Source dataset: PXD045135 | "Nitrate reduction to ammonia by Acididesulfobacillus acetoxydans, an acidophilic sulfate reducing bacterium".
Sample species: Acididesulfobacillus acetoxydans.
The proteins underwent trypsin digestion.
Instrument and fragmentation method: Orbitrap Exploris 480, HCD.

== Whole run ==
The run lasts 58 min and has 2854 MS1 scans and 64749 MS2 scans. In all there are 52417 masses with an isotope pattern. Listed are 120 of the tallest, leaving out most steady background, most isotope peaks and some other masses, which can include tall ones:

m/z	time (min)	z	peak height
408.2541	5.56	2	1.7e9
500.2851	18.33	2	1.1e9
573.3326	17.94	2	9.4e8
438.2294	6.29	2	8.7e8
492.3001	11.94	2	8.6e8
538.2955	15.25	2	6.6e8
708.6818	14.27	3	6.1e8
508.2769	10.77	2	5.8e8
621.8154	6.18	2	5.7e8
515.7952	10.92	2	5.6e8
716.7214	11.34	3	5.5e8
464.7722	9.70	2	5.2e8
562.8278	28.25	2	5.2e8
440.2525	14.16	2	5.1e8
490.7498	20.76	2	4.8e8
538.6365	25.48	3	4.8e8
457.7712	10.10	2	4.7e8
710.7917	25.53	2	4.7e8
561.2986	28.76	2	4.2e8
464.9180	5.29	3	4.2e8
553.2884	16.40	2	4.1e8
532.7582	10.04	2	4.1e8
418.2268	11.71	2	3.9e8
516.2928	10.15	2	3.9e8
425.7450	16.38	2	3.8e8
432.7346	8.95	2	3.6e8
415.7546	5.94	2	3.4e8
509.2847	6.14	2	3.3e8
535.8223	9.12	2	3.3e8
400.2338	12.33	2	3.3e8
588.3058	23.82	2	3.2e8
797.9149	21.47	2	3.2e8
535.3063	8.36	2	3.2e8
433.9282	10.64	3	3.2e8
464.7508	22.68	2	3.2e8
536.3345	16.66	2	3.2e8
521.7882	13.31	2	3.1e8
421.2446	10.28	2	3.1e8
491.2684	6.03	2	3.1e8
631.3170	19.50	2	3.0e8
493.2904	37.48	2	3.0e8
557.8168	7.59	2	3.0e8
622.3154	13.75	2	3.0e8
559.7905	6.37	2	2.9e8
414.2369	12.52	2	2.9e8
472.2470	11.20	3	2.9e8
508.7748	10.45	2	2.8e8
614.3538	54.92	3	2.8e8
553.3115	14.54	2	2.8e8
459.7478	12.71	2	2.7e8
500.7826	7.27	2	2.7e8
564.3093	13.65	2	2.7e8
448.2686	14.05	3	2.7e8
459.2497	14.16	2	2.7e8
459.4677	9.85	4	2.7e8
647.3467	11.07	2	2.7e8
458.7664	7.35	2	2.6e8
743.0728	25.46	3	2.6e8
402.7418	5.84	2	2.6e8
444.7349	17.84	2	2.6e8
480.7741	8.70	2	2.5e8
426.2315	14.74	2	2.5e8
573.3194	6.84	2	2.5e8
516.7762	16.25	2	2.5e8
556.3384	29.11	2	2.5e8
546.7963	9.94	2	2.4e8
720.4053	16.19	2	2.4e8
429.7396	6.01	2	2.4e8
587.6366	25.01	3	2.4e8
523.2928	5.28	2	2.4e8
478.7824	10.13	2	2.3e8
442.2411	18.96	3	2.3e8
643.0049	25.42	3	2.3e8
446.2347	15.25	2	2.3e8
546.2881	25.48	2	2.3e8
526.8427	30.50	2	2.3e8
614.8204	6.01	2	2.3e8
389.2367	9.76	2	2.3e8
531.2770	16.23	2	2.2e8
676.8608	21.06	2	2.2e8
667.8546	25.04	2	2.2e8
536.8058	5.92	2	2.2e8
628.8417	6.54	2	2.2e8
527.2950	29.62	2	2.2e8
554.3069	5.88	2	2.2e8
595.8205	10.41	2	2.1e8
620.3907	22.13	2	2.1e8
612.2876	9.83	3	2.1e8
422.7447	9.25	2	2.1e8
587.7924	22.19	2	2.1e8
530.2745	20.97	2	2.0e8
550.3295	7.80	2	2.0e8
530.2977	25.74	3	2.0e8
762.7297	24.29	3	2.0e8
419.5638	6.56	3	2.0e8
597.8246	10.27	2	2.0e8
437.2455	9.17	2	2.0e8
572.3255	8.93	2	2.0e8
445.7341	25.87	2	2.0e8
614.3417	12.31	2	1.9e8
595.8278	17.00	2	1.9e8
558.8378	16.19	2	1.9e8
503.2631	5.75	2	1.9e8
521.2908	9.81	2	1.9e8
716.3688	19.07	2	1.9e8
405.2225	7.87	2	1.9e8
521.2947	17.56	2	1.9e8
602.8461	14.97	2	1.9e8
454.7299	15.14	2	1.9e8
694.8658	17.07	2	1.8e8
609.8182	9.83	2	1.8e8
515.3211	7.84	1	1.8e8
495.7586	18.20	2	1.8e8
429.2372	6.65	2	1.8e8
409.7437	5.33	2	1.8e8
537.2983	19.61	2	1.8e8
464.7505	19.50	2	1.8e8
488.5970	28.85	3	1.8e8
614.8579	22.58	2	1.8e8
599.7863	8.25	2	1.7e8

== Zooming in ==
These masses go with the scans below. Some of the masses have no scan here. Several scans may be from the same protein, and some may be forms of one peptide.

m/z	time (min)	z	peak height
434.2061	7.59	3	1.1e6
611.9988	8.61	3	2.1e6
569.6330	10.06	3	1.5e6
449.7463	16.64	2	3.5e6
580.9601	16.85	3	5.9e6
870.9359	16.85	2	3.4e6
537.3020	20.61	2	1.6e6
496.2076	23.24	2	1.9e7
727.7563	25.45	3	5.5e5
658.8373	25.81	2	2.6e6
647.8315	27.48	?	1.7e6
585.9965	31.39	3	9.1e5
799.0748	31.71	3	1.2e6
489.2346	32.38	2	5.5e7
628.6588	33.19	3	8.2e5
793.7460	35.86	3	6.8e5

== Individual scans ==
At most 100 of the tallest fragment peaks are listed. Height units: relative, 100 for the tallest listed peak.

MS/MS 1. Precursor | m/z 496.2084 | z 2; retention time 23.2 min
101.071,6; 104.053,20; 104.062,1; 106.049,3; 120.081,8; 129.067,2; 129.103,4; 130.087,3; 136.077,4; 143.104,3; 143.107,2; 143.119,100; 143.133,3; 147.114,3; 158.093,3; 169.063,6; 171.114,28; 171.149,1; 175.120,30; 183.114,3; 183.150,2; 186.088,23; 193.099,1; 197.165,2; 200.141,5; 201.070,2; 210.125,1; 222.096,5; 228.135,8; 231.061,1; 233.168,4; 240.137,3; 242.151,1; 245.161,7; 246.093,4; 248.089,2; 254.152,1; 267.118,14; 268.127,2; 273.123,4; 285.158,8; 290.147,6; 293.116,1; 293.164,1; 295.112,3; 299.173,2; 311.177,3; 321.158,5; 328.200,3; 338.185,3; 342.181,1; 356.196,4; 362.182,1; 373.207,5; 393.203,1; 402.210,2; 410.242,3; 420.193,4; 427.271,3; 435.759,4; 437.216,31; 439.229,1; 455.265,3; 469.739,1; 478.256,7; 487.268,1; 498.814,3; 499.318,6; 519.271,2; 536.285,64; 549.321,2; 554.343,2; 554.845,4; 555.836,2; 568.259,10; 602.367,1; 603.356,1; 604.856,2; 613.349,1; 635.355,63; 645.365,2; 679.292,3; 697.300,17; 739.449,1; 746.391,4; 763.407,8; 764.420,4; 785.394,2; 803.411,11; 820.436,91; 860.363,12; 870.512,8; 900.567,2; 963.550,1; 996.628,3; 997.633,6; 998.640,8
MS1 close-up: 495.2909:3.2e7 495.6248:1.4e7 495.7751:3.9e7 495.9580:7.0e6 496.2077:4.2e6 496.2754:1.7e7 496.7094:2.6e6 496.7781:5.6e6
Ranked matches: {"MYEFMDR": 0.85, "MYEMFDR": 0.10}
Peak annotations under the best match:
104.053: imm(M)
120.081: imm(F)
136.077: imm(Y)
158.093: y1-17
175.120: y1
267.118: a2
273.123: y2-17
290.147: y2
295.112: b2
568.259: y4
679.292: y5-18
697.300: y5
860.363: y6
Another precursor seems to contribute: GIGQVVFDR, charge 2, m/z 495.77; its peaks: b2 171.114, b3 228.135, b4 356.196, y3 437.216, b5 455.265, y4 536.285, y5 635.355, y7 820.436

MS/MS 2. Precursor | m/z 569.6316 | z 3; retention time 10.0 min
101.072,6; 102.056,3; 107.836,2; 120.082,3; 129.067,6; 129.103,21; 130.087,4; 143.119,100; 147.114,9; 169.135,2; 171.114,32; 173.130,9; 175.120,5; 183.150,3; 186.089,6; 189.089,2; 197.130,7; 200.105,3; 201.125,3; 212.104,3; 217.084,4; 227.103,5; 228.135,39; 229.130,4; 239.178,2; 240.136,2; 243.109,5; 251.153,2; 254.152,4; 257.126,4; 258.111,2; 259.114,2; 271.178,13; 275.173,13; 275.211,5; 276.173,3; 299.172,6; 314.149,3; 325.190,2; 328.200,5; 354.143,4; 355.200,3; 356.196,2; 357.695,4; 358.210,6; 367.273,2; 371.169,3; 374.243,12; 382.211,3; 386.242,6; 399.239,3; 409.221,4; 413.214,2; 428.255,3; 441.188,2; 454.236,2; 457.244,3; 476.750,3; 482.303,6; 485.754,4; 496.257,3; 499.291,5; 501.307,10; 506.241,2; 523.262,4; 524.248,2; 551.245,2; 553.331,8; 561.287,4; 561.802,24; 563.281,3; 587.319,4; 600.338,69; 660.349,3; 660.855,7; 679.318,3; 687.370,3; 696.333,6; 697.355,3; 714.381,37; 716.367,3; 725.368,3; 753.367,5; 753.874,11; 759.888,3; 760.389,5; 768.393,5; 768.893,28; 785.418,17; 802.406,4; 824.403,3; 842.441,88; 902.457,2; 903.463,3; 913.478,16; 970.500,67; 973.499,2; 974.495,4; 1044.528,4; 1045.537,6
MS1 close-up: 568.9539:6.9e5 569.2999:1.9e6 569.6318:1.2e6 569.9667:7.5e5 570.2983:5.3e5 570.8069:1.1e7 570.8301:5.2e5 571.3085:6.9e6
Ranked matches: {"GISEFKAATN(deam)GEPEKK": 0.90}
Peak annotations:
102.056: imm(E)
120.082: imm(F)
129.103: y1-18
130.087: y1-17
143.119: a2
147.114: y1
171.114: b2
240.136: b3-18
251.153: y4^2
271.178: int. KAA
275.211: y2
355.200: int. PEK
386.242: y3-18
501.307: y4
523.262: y10^2
587.319: y11^2
660.855: y12^2
687.370: y6
716.367: b7-17
725.368: y13^2
759.888: y14-18^2
760.389: y14-18^2+i
768.893: y14^2
802.406: y7
903.463: y8
974.495: y9
1045.537: y10

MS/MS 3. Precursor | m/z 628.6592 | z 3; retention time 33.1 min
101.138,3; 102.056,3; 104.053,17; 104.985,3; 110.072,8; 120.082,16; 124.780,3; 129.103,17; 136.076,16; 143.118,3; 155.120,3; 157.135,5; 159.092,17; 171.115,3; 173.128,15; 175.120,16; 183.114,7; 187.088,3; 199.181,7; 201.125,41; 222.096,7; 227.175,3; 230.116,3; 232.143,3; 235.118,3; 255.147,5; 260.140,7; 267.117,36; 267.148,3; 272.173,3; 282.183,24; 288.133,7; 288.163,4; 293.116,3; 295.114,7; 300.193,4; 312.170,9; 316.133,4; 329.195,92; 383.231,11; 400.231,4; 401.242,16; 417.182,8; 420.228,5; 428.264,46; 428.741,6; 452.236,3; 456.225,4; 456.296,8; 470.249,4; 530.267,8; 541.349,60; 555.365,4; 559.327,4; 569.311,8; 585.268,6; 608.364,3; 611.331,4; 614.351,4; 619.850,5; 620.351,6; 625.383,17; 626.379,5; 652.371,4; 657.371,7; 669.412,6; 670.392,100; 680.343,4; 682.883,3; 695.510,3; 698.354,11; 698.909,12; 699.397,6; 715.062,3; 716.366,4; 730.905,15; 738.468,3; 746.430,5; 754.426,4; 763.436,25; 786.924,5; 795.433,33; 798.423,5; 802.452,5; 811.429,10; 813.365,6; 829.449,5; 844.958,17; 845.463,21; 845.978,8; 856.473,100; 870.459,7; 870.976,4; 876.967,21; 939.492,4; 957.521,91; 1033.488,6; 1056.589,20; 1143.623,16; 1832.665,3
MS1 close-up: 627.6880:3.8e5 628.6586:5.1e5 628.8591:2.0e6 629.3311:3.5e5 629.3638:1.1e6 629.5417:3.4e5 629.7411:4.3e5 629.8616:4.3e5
Ranked matches: {"MYEFM(ox)DRLLNVALPR": 0.99}
Peak annotations:
102.056: imm(E)
104.053: imm(M)
120.082: imm(F)
136.076: imm(Y)
175.120: y1
255.147: y2-17
267.117: a2
272.173: y2
295.114: b2
383.231: y7-17^2
456.296: y4
555.365: y5
652.371: y6-17
657.371: y11^2
669.412: y6
698.909: y12-64^2
730.905: y12^2
763.436: y13-64^2
786.924: y13-17^2
795.433: y13^2
876.967: y14^2
Another precursor seems to contribute: LSVTWELVPGR, charge 2, m/z 628.86; its peaks: b2 201.125, y2 232.143, b3 300.193, y3 329.195, b4 401.242, y4 428.264, y5 541.349, y6 670.392, b6 716.366, b7 829.449, y7 856.473, y8 957.521, y9 1056.589, y10 1143.623

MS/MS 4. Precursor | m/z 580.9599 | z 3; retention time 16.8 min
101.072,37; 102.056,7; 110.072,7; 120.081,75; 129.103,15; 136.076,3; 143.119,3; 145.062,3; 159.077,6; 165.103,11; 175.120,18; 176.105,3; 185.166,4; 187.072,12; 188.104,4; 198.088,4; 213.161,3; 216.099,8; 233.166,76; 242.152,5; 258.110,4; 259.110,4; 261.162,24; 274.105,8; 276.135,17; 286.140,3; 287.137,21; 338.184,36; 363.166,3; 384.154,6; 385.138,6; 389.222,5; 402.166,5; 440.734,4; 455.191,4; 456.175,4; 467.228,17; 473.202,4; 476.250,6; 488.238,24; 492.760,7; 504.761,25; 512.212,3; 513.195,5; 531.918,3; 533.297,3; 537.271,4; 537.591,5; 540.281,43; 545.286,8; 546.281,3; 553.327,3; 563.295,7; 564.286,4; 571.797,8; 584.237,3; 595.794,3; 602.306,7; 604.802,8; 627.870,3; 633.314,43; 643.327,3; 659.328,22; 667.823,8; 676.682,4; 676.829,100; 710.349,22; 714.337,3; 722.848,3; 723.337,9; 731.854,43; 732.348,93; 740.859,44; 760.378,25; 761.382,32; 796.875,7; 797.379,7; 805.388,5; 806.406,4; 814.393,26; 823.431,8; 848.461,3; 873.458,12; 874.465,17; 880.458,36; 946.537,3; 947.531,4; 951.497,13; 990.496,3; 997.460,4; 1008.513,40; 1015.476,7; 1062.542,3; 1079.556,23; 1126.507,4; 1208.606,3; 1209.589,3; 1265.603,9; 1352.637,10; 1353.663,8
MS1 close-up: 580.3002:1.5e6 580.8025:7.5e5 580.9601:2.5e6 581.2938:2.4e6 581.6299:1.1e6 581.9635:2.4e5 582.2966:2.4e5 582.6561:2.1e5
Ranked matches: {"IFQSGEAGAGLKDEYR": 0.99}
Peak annotations:
101.072: imm(Q)
102.056: imm(E)
120.081: imm(F)
136.076: imm(Y)
145.062: int. SG
159.077: int. GE-28
175.120: y1
187.072: int. GE
188.104: int. QS-28
198.088: int. QS-18
216.099: int. QS
233.166: a2
242.152: int. AGL
258.110: int. GEA
261.162: b2
274.105: int. SGE
276.135: int. FQ
338.184: y2
363.166: int. FQS
389.222: b3
402.166: int. QSGE
440.734: y7^2
467.228: y3
476.250: b4
504.761: y9^2
540.281: y10^2
571.797: b12-17^2
595.794: y11-18^2
604.802: y11^2
633.314: y12^2
667.823: y13-18^2
676.829: y13^2
710.349: y5
731.854: y14-18^2
732.348: y14-17^2
740.859: y14^2
805.388: y15-18^2
806.406: y6-17
814.393: y15^2
823.431: y6
880.458: y7
951.497: y8
990.496: y9-18
1008.513: y9
1079.556: y10
1208.606: y11
1352.637: y13

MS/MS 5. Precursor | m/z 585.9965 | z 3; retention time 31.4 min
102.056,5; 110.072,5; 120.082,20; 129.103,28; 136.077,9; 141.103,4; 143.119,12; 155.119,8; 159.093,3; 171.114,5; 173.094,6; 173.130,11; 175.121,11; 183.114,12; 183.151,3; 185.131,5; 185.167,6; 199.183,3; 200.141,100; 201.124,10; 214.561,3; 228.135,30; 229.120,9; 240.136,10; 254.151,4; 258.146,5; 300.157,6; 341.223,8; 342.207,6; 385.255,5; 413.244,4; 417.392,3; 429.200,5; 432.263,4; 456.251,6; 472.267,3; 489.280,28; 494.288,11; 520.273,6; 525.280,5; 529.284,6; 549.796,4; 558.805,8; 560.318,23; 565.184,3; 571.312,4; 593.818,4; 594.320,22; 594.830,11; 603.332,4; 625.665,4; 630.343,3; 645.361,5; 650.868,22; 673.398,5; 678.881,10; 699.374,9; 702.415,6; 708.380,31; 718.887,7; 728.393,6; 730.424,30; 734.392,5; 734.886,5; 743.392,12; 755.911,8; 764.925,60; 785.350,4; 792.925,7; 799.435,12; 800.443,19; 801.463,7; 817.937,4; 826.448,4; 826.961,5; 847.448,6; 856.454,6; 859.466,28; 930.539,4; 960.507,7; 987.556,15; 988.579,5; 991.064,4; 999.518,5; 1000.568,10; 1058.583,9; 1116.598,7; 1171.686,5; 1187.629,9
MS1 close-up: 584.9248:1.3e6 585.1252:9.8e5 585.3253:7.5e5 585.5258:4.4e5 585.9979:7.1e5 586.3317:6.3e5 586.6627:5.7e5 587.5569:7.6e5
Ranked matches: {"NILDIAEKEGLAGGSIR": 0.99}
Peak annotations:
102.056: imm(E)
143.119: int. GL-28
171.114: int. GL
173.130: int. SI-28
175.121: y1
183.114: int. SI-18
185.131: int. IA
200.141: a2
201.124: int. SI
228.135: b2
229.120: int. LD
240.136: int. EK-18
258.146: int. EK
300.157: int. DIA
341.223: b3
413.244: int. LDIA
429.200: int. DIAE
432.263: y4
456.251: b4
489.280: y5
494.288: y10^2
549.796: y11-18^2
558.805: y11^2
560.318: y6
594.320: y12^2
650.868: y13^2
673.398: y7
699.374: y14-18^2
708.380: y14^2
730.424: y8
734.886: b15^2
755.911: y15-18^2
764.925: y15^2
859.466: y9
987.556: y10
1116.598: y11
1187.629: y12

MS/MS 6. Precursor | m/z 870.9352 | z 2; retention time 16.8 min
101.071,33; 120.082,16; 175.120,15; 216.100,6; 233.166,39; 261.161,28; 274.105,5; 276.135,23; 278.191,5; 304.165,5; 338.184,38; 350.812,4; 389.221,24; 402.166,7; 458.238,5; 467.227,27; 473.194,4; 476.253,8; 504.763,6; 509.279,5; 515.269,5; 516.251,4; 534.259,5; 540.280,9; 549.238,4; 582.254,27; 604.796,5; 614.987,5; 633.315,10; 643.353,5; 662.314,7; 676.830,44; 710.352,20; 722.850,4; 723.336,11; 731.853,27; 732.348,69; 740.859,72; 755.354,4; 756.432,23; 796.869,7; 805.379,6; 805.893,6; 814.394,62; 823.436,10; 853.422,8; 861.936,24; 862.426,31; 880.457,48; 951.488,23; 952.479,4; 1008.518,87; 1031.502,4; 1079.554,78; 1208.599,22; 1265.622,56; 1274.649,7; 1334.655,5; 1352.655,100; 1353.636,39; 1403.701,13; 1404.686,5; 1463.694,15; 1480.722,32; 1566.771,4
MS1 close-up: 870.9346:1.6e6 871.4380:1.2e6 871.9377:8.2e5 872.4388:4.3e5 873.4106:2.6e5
Same neutral mass as scan 4, at another charge and at about the same time. Shared peaks include that scan's y10^2, y11, y11^2, y12^2, y13, y13^2, y14^2 and y15^2.
Ranked matches: {"IFQSGEAGAGLKDEYR": 0.99}
Peak annotations:
101.071: imm(Q)
120.082: imm(F)
175.120: y1
216.100: int. QS
233.166: a2
261.161: b2
274.105: int. SGE
276.135: int. FQ
338.184: y2
389.221: b3
402.166: int. QSGE
458.238: b4-18
467.227: y3
476.253: b4
504.763: y9^2
515.269: b5-18
516.251: b5-17
540.280: y10^2
582.254: y4
604.796: y11^2
633.315: y12^2
662.314: b6
676.830: y13^2
710.352: y5
731.853: y14-18^2
732.348: y14-17^2
740.859: y14^2
814.394: y15^2
823.436: y6
861.936: precursor-18^2
862.426: precursor-17^2
880.457: y7
951.488: y8
1008.518: y9
1079.554: y10
1208.599: y11
1265.622: y12
1274.649: b13
1334.655: y13-18
1352.655: y13
1403.701: b14
1463.694: y14-17
1480.722: y14

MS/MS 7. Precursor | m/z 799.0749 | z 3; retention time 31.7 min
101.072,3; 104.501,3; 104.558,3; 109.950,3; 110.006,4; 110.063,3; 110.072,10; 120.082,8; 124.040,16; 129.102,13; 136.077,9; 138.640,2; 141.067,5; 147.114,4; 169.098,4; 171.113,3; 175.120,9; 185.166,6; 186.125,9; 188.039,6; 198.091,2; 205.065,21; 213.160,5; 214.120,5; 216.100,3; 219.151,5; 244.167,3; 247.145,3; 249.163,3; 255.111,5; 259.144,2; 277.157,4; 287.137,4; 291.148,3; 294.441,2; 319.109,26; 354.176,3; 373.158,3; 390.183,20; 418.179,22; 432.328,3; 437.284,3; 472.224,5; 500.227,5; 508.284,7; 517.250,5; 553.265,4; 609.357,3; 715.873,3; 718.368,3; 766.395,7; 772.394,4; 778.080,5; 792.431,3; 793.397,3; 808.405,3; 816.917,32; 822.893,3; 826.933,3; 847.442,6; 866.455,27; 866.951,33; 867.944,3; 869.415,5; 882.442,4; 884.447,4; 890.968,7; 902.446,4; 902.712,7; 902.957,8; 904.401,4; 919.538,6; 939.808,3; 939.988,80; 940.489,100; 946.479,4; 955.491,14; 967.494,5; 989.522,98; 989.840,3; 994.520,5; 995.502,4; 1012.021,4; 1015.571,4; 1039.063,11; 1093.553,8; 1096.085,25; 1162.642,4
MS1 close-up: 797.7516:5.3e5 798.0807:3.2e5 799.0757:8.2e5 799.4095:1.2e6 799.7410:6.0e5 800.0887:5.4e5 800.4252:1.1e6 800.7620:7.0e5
Ranked matches: {"GM(ox)NVVFVTTAQTDEEARELLR": 0.99}
Peak annotations:
101.072: imm(Q)
120.082: imm(F)
141.067: b2-64
175.120: y1
186.125: int. NV-28
205.065: b2
214.120: int. NV
219.151: int. VF-28
247.145: int. VF
255.111: b3-64
319.109: b3
390.183: a4
418.179: b4
500.227: b5-17
508.284: y8^2
517.250: b5
715.873: y12^2
766.395: y13^2
793.397: precursor-17^3
808.405: y14-17^2
816.917: y14^2
866.455: y15^2
866.951: y15^2+i
939.988: y16^2
940.489: y16^2+i
989.522: y17^2
1015.571: y8
1039.063: y18^2
1096.085: y19^2

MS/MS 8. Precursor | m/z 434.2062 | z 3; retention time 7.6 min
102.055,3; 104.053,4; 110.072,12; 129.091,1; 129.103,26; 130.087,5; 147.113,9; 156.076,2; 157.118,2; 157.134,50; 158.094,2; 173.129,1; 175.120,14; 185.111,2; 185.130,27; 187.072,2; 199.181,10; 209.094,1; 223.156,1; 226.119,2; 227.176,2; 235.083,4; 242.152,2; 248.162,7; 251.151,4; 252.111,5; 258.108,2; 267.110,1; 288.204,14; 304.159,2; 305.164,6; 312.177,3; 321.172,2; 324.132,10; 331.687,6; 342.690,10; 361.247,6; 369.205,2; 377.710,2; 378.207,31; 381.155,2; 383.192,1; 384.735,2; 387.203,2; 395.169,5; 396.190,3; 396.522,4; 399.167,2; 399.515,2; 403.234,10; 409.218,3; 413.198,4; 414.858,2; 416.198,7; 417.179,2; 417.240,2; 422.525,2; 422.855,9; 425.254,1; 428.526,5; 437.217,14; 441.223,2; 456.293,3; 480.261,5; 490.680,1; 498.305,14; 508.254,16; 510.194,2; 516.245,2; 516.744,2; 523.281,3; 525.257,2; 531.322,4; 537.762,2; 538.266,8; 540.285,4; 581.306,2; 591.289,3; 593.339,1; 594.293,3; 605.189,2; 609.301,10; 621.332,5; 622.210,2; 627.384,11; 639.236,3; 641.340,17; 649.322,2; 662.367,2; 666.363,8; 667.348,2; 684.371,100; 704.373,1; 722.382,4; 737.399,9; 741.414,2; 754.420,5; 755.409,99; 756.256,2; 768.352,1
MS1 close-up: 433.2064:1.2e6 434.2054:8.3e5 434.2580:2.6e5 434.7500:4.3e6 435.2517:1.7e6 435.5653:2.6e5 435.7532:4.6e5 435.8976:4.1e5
Ranked matches: {"NHEEEMKDLR": 0.90}
Peak annotations:
102.055: imm(E)
104.053: imm(M)
110.072: imm(H)
158.094: y1-17
175.120: y1
235.083: b2-17
252.111: b2
288.204: y2
331.687: y5^2
381.155: b3
387.203: y6-18^2
396.190: y9^3
396.522: y9^3+i
403.234: y3
428.526: precursor-17^3
510.194: b4
516.245: y8-18^2
516.744: y8-17^2
525.257: y8^2
531.322: y4
622.210: b5-17
639.236: b5
662.367: y5

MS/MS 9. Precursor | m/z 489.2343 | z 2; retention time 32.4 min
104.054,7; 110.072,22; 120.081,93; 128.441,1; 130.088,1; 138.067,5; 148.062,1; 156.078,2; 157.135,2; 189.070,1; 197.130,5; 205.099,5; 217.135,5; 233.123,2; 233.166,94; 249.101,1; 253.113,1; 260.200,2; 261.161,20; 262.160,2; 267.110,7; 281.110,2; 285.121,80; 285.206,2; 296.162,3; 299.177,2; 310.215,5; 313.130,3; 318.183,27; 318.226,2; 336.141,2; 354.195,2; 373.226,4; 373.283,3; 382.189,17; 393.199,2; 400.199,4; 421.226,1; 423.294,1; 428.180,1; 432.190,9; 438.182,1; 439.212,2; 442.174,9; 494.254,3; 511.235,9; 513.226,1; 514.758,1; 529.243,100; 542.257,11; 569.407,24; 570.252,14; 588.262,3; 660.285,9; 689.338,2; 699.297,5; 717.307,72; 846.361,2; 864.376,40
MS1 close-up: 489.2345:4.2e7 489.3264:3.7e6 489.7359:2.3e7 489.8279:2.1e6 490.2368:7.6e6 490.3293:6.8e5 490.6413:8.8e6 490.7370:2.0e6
Ranked matches: {"LFGMPFHE": 0.99}
Peak annotations:
104.054: imm(M)
110.072: imm(H)
120.081: imm(F)
148.062: y1
189.070: int. GM
205.099: int. FG
233.166: a2
261.161: b2
267.110: y2-18
285.121: y2
318.183: b3
336.141: int. FGM
382.189: int. PFH
432.190: y3
511.235: y4-18
529.243: y4
660.285: y5
699.297: y6-18
717.307: y6
846.361: y7-18
864.376: y7

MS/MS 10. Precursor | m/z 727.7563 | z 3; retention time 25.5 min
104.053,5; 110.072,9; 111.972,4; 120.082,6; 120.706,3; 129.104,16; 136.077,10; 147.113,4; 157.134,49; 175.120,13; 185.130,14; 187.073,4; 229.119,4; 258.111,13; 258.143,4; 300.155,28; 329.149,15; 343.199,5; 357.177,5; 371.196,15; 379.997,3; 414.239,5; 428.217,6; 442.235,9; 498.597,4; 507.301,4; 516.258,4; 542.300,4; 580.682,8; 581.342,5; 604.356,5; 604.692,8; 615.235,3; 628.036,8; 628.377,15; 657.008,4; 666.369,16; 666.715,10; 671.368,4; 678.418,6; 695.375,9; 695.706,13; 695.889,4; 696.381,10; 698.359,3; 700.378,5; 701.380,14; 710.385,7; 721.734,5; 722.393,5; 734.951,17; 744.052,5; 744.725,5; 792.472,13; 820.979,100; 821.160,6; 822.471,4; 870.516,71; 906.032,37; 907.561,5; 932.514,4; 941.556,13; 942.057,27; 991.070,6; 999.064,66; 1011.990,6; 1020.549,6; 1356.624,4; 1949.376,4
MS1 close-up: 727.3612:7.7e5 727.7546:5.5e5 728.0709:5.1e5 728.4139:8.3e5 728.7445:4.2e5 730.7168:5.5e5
Ranked matches: {"AIDAAVGDLTKISGQRPIVTR": 0.99}
Peak annotations:
157.134: a2
175.120: y1
185.130: b2
187.073: int. DA
229.119: int. ID
258.111: int. DAA
300.155: b3
343.199: a4
357.177: int. DAAV
371.196: b4
414.239: a5
442.235: b5
507.301: y9^2
628.036: y18^3
678.418: y12^2
734.951: y13^2
792.472: y14^2
820.979: y15^2
870.516: y16^2
906.032: y17^2
941.556: y18^2
942.057: y18^2+i
999.064: y19^2

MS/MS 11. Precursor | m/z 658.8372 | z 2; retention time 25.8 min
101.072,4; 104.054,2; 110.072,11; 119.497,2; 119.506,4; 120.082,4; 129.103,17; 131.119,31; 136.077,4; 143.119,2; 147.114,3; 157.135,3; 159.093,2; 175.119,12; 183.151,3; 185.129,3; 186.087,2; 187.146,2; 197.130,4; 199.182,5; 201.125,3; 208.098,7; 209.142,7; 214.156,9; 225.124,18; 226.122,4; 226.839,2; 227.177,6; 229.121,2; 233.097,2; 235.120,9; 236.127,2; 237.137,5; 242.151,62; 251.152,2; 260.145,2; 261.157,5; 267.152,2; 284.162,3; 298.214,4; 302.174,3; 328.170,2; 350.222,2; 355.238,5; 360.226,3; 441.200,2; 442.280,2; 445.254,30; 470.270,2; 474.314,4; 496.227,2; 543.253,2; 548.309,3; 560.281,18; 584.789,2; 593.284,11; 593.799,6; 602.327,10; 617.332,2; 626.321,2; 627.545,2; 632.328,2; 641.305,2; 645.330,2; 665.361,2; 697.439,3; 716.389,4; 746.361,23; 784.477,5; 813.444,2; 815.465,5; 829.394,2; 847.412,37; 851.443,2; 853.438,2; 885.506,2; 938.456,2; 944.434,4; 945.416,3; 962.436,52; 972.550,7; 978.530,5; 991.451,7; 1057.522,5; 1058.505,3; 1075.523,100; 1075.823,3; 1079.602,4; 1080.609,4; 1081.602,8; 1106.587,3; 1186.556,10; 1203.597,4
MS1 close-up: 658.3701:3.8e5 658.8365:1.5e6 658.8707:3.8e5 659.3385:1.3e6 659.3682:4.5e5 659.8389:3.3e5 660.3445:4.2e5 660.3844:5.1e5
Ranked matches: {"LQLDTWDGNVR": 0.99}
Peak annotations:
101.072: imm(Q)
159.093: imm(W)
175.119: y1
201.125: int. LD-28
214.156: a2
225.124: b2-17
229.121: int. LD
242.151: b2
355.238: b3
445.254: y4
543.253: y5-17
560.281: y5
593.284: y10-18^2
746.361: y6
829.394: y7-18
847.412: y7
944.434: y8-18
945.416: y8-17
962.436: y8
1058.505: y9-17
1075.523: y9
1186.556: y10-17

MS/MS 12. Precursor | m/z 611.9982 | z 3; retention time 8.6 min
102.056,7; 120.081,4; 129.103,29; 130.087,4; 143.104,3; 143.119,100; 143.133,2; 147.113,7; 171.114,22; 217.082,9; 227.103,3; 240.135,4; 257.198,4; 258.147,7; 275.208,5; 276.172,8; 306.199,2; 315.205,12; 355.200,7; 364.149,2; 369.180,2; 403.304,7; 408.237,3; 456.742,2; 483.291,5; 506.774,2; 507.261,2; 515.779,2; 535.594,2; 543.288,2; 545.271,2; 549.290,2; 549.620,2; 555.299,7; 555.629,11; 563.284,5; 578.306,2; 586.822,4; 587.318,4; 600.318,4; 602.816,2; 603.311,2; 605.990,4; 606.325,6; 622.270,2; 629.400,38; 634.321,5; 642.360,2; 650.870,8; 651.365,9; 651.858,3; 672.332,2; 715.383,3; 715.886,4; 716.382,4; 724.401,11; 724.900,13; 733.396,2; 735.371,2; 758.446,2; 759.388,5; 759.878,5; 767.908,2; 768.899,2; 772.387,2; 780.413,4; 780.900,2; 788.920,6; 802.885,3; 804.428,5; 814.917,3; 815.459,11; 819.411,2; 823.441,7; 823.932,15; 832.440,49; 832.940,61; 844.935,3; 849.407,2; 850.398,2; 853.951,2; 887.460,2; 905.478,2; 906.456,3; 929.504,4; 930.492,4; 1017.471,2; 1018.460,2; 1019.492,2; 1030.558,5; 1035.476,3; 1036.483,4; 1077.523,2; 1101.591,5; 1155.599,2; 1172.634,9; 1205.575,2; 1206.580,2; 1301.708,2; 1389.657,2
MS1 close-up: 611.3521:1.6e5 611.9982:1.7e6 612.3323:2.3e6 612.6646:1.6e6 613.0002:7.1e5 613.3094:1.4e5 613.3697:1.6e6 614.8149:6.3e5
Compared with scan 2, this peptide measures about 127.10 Da heavier. Recurring here: scan 2's b2, y1 and y2. Shifted by that mass, divided by the ion's charge: scan 2's y7 to 929.504 (y8 here), y8 to 1030.558 (y9 here), y9 to 1101.591 (y10 here), y10 to 1172.634 (y11 here), y10^2 to 586.822 (y11^2 here).
Ranked matches: {"GISEFKAATNGEPEKKK": 0.99}
Peak annotations:
102.056: imm(E)
120.081: imm(F)
129.103: y1-18
130.087: y1-17
143.119: a2
147.113: y1
171.114: b2
217.082: int. SE
227.103: int. EP
240.135: b3-18
257.198: y2-18
258.147: b3
275.208: y2
276.172: int. FK
306.199: y5-18^2
315.205: y5^2
355.200: int. PEK
364.149: int. SEF
369.180: b4-18
403.304: y3
408.237: y7^2
456.742: y8-17^2
483.291: int. PEKK
506.774: y9-18^2
507.261: y9-17^2
515.779: y9^2
555.299: y15^3
555.629: y15^3+i
578.306: y11-17^2
586.822: y11^2
587.318: y11^2+i
605.990: precursor-18^3
606.325: precursor-17^3
629.400: y5
642.360: y12-17^2
650.870: y12^2
651.365: y12^2+i
715.383: b7-18
715.886: y13-17^2
716.382: y13-17^2+i
724.401: y13^2
724.900: y13^2+i
733.396: b7
758.446: y6
780.413: y14-17^2
788.920: y14^2
804.428: b8
815.459: y7
823.441: y15-18^2
823.932: y15-17^2
832.440: y15^2
832.940: y15^2+i
887.460: b9-18
905.478: b9
929.504: y8
1030.558: y9
1101.591: y10
1155.599: y11-17
1172.634: y11
1205.575: b12
1206.580: b12+i

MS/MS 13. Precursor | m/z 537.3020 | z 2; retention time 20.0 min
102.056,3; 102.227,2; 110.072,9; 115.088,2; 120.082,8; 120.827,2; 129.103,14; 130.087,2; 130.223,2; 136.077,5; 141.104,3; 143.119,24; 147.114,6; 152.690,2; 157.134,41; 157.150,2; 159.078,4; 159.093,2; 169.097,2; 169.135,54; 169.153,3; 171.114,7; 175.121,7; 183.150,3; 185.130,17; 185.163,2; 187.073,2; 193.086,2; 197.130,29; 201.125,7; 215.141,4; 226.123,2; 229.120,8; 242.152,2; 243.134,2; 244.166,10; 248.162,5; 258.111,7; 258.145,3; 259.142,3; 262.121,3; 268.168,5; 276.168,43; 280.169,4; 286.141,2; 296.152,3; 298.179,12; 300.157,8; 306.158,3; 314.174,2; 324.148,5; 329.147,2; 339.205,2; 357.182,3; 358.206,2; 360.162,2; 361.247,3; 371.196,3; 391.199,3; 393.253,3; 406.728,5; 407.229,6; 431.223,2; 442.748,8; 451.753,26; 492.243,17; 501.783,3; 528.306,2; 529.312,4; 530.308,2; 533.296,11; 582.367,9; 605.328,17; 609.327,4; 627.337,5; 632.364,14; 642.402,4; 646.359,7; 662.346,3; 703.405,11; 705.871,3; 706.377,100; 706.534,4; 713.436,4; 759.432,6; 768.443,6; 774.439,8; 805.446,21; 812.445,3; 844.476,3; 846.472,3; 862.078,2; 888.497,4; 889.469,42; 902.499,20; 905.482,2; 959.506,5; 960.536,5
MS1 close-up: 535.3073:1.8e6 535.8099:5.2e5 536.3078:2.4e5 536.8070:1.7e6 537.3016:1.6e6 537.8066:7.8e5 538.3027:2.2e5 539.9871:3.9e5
Compared with scan 10, the neutral mass is about 1107.66 Da lighter. Recurring here: that scan's b2, b3 and b4.
Ranked matches: {"AIDAAVGDLTK": 0.99}
Peak annotations:
129.103: y1-18
130.087: y1-17
147.114: y1
157.134: a2
185.130: b2
242.152: int. AAV
248.162: y2
258.111: int. DAA
258.145: y5-18^2
286.141: int. GDL
300.157: b3
357.182: int. DAAV
361.247: y3
371.196: b4
501.783: y10^2
533.296: y5
632.364: y6
703.405: y7
774.439: y8
889.469: y9
Another precursor seems to contribute: GLPVTITDTR, charge 2, m/z 536.81; its peaks: b2 171.114, y1 175.121, b3 268.168, y2 276.168, y3 391.199, y4 492.243, y5 605.328, y6 706.377, y7 805.446, y8 902.499

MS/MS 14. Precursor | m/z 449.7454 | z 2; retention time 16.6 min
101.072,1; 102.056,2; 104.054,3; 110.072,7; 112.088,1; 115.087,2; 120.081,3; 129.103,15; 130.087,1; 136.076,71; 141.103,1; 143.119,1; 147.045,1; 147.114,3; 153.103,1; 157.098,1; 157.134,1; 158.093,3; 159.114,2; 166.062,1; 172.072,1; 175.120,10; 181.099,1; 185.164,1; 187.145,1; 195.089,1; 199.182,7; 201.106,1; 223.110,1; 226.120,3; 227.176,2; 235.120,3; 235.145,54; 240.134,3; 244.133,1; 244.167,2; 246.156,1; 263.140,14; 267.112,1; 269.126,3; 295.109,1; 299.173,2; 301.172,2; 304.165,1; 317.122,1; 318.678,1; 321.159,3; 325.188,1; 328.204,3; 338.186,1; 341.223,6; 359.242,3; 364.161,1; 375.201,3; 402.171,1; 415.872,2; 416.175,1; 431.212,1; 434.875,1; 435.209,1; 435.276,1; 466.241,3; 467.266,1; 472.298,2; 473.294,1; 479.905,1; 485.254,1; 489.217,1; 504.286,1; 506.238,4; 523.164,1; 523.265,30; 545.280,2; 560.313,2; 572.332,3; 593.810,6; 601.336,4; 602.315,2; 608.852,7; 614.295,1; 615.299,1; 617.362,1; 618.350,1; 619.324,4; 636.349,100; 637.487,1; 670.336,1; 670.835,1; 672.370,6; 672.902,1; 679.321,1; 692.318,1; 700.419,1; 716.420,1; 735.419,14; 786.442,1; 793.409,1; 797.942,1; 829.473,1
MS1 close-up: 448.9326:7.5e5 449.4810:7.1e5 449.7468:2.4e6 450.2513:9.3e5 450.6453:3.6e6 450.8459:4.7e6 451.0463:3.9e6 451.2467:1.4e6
Ranked matches: {"YVLGQYR": 0.99}
Peak annotations:
101.072: imm(Q)
112.088: imm(R-17)
136.076: imm(Y)
158.093: y1-17
175.120: y1
235.145: a2
263.140: b2
299.173: int. LGQ
318.678: y5^2
321.159: y2-17
338.186: y2
466.241: y3
506.238: y4-17
523.265: y4
619.324: y5-17
636.349: y5
735.419: y6

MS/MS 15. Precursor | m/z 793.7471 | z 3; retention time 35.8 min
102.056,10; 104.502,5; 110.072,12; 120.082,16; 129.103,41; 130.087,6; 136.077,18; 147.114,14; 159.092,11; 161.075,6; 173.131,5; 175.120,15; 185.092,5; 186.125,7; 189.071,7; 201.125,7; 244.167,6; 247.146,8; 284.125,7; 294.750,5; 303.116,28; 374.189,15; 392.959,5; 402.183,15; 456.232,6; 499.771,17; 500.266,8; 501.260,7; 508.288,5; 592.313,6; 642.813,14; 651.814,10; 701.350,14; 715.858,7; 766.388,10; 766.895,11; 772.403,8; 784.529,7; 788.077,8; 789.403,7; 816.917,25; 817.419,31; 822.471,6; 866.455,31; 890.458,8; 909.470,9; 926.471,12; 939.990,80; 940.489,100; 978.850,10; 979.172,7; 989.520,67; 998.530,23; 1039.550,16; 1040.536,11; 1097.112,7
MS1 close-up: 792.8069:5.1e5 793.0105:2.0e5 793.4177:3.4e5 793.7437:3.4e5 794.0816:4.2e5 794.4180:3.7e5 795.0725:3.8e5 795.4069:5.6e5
Against scan 7, this peptide measures about 15.98 Da lighter. Recurring here: scan 7's y1, y8^2, y12^2, y13^2, y14^2, y15^2, y16^2 and y17^2. Shifted by that mass: that scan's b5 to 501.260.
Ranked matches: {"GMNVVFVTTAQTDEEARELLR": 0.99}
Peak annotations:
102.056: imm(E)
120.082: imm(F)
161.075: a2
173.131: int. VT-28
175.120: y1
189.071: b2
201.125: int. VT
247.146: int. VF
303.116: b3
374.189: a4
402.183: b4
499.771: y8-17^2
501.260: b5
508.288: y8^2
715.858: y12^2
766.388: y13^2
766.895: y13^2+i
788.077: precursor-17^3
816.917: y14^2
817.419: y14^2+i
866.455: y15^2
939.990: y16^2
940.489: y16^2+i
989.520: y17^2
998.530: y8-17

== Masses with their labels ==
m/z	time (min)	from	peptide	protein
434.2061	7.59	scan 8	NHEEEMKDLR	KRT10 of Homo sapiens (or a close relative), a contaminant
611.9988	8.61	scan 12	GISEFKAATNGEPEKKK	tatA
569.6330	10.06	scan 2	GISEFKAATN(deam)GEPEKK	tatA
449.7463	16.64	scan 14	YVLGQYR	Acetyltransferase, ribosomal protein N-acetylase (A0A8S0XC02)
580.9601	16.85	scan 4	IFQSGEAGAGLKDEYR	Acetyltransferase, ribosomal protein N-acetylase (A0A8S0XC02)
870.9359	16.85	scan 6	IFQSGEAGAGLKDEYR	Acetyltransferase, ribosomal protein N-acetylase (A0A8S0XC02)
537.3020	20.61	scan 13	AIDAAVGDLTK	rplE
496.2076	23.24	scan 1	MYEFMDR	rplE
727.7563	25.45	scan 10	AIDAAVGDLTKISGQRPIVTR	rplE
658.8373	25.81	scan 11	LQLDTWDGNVR	Acetyltransferase, ribosomal protein N-acetylase (A0A8S0XC02)
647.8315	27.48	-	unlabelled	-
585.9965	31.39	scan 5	NILDIAEKEGLAGGSIR	Chaperone protein DnaK (A0A8S0WFC6)
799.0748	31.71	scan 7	GM(ox)NVVFVTTAQTDEEARELLR	rplE
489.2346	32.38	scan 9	LFGMPFHE	rplE
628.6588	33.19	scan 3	MYEFM(ox)DRLLNVALPR	rplE
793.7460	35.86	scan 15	GMNVVFVTTAQTDEEARELLR	rplE

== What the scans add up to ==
- Scans 1, 3, 7, 9, 10, 13 and 15: 6 peptides of Large ribosomal subunit protein uL5 (rplE, A0A8S0VVW0). These scans cover residues 49-69, 96-110 and 151-179 of its 179 residues.
- Scans 2 and 12: 2 peptides of Sec-independent protein translocase protein TatA (tatA, A0A8S0W4F2). These scans cover residues 39-55 of its 70 residues.
- Scans 4, 6, 11 and 14: 3 peptides of Acetyltransferase, ribosomal protein N-acetylase (DEACI_1310, A0A8S0XC02). These scans cover residues 52-67, 130-140 and 161-167 of its 197 residues.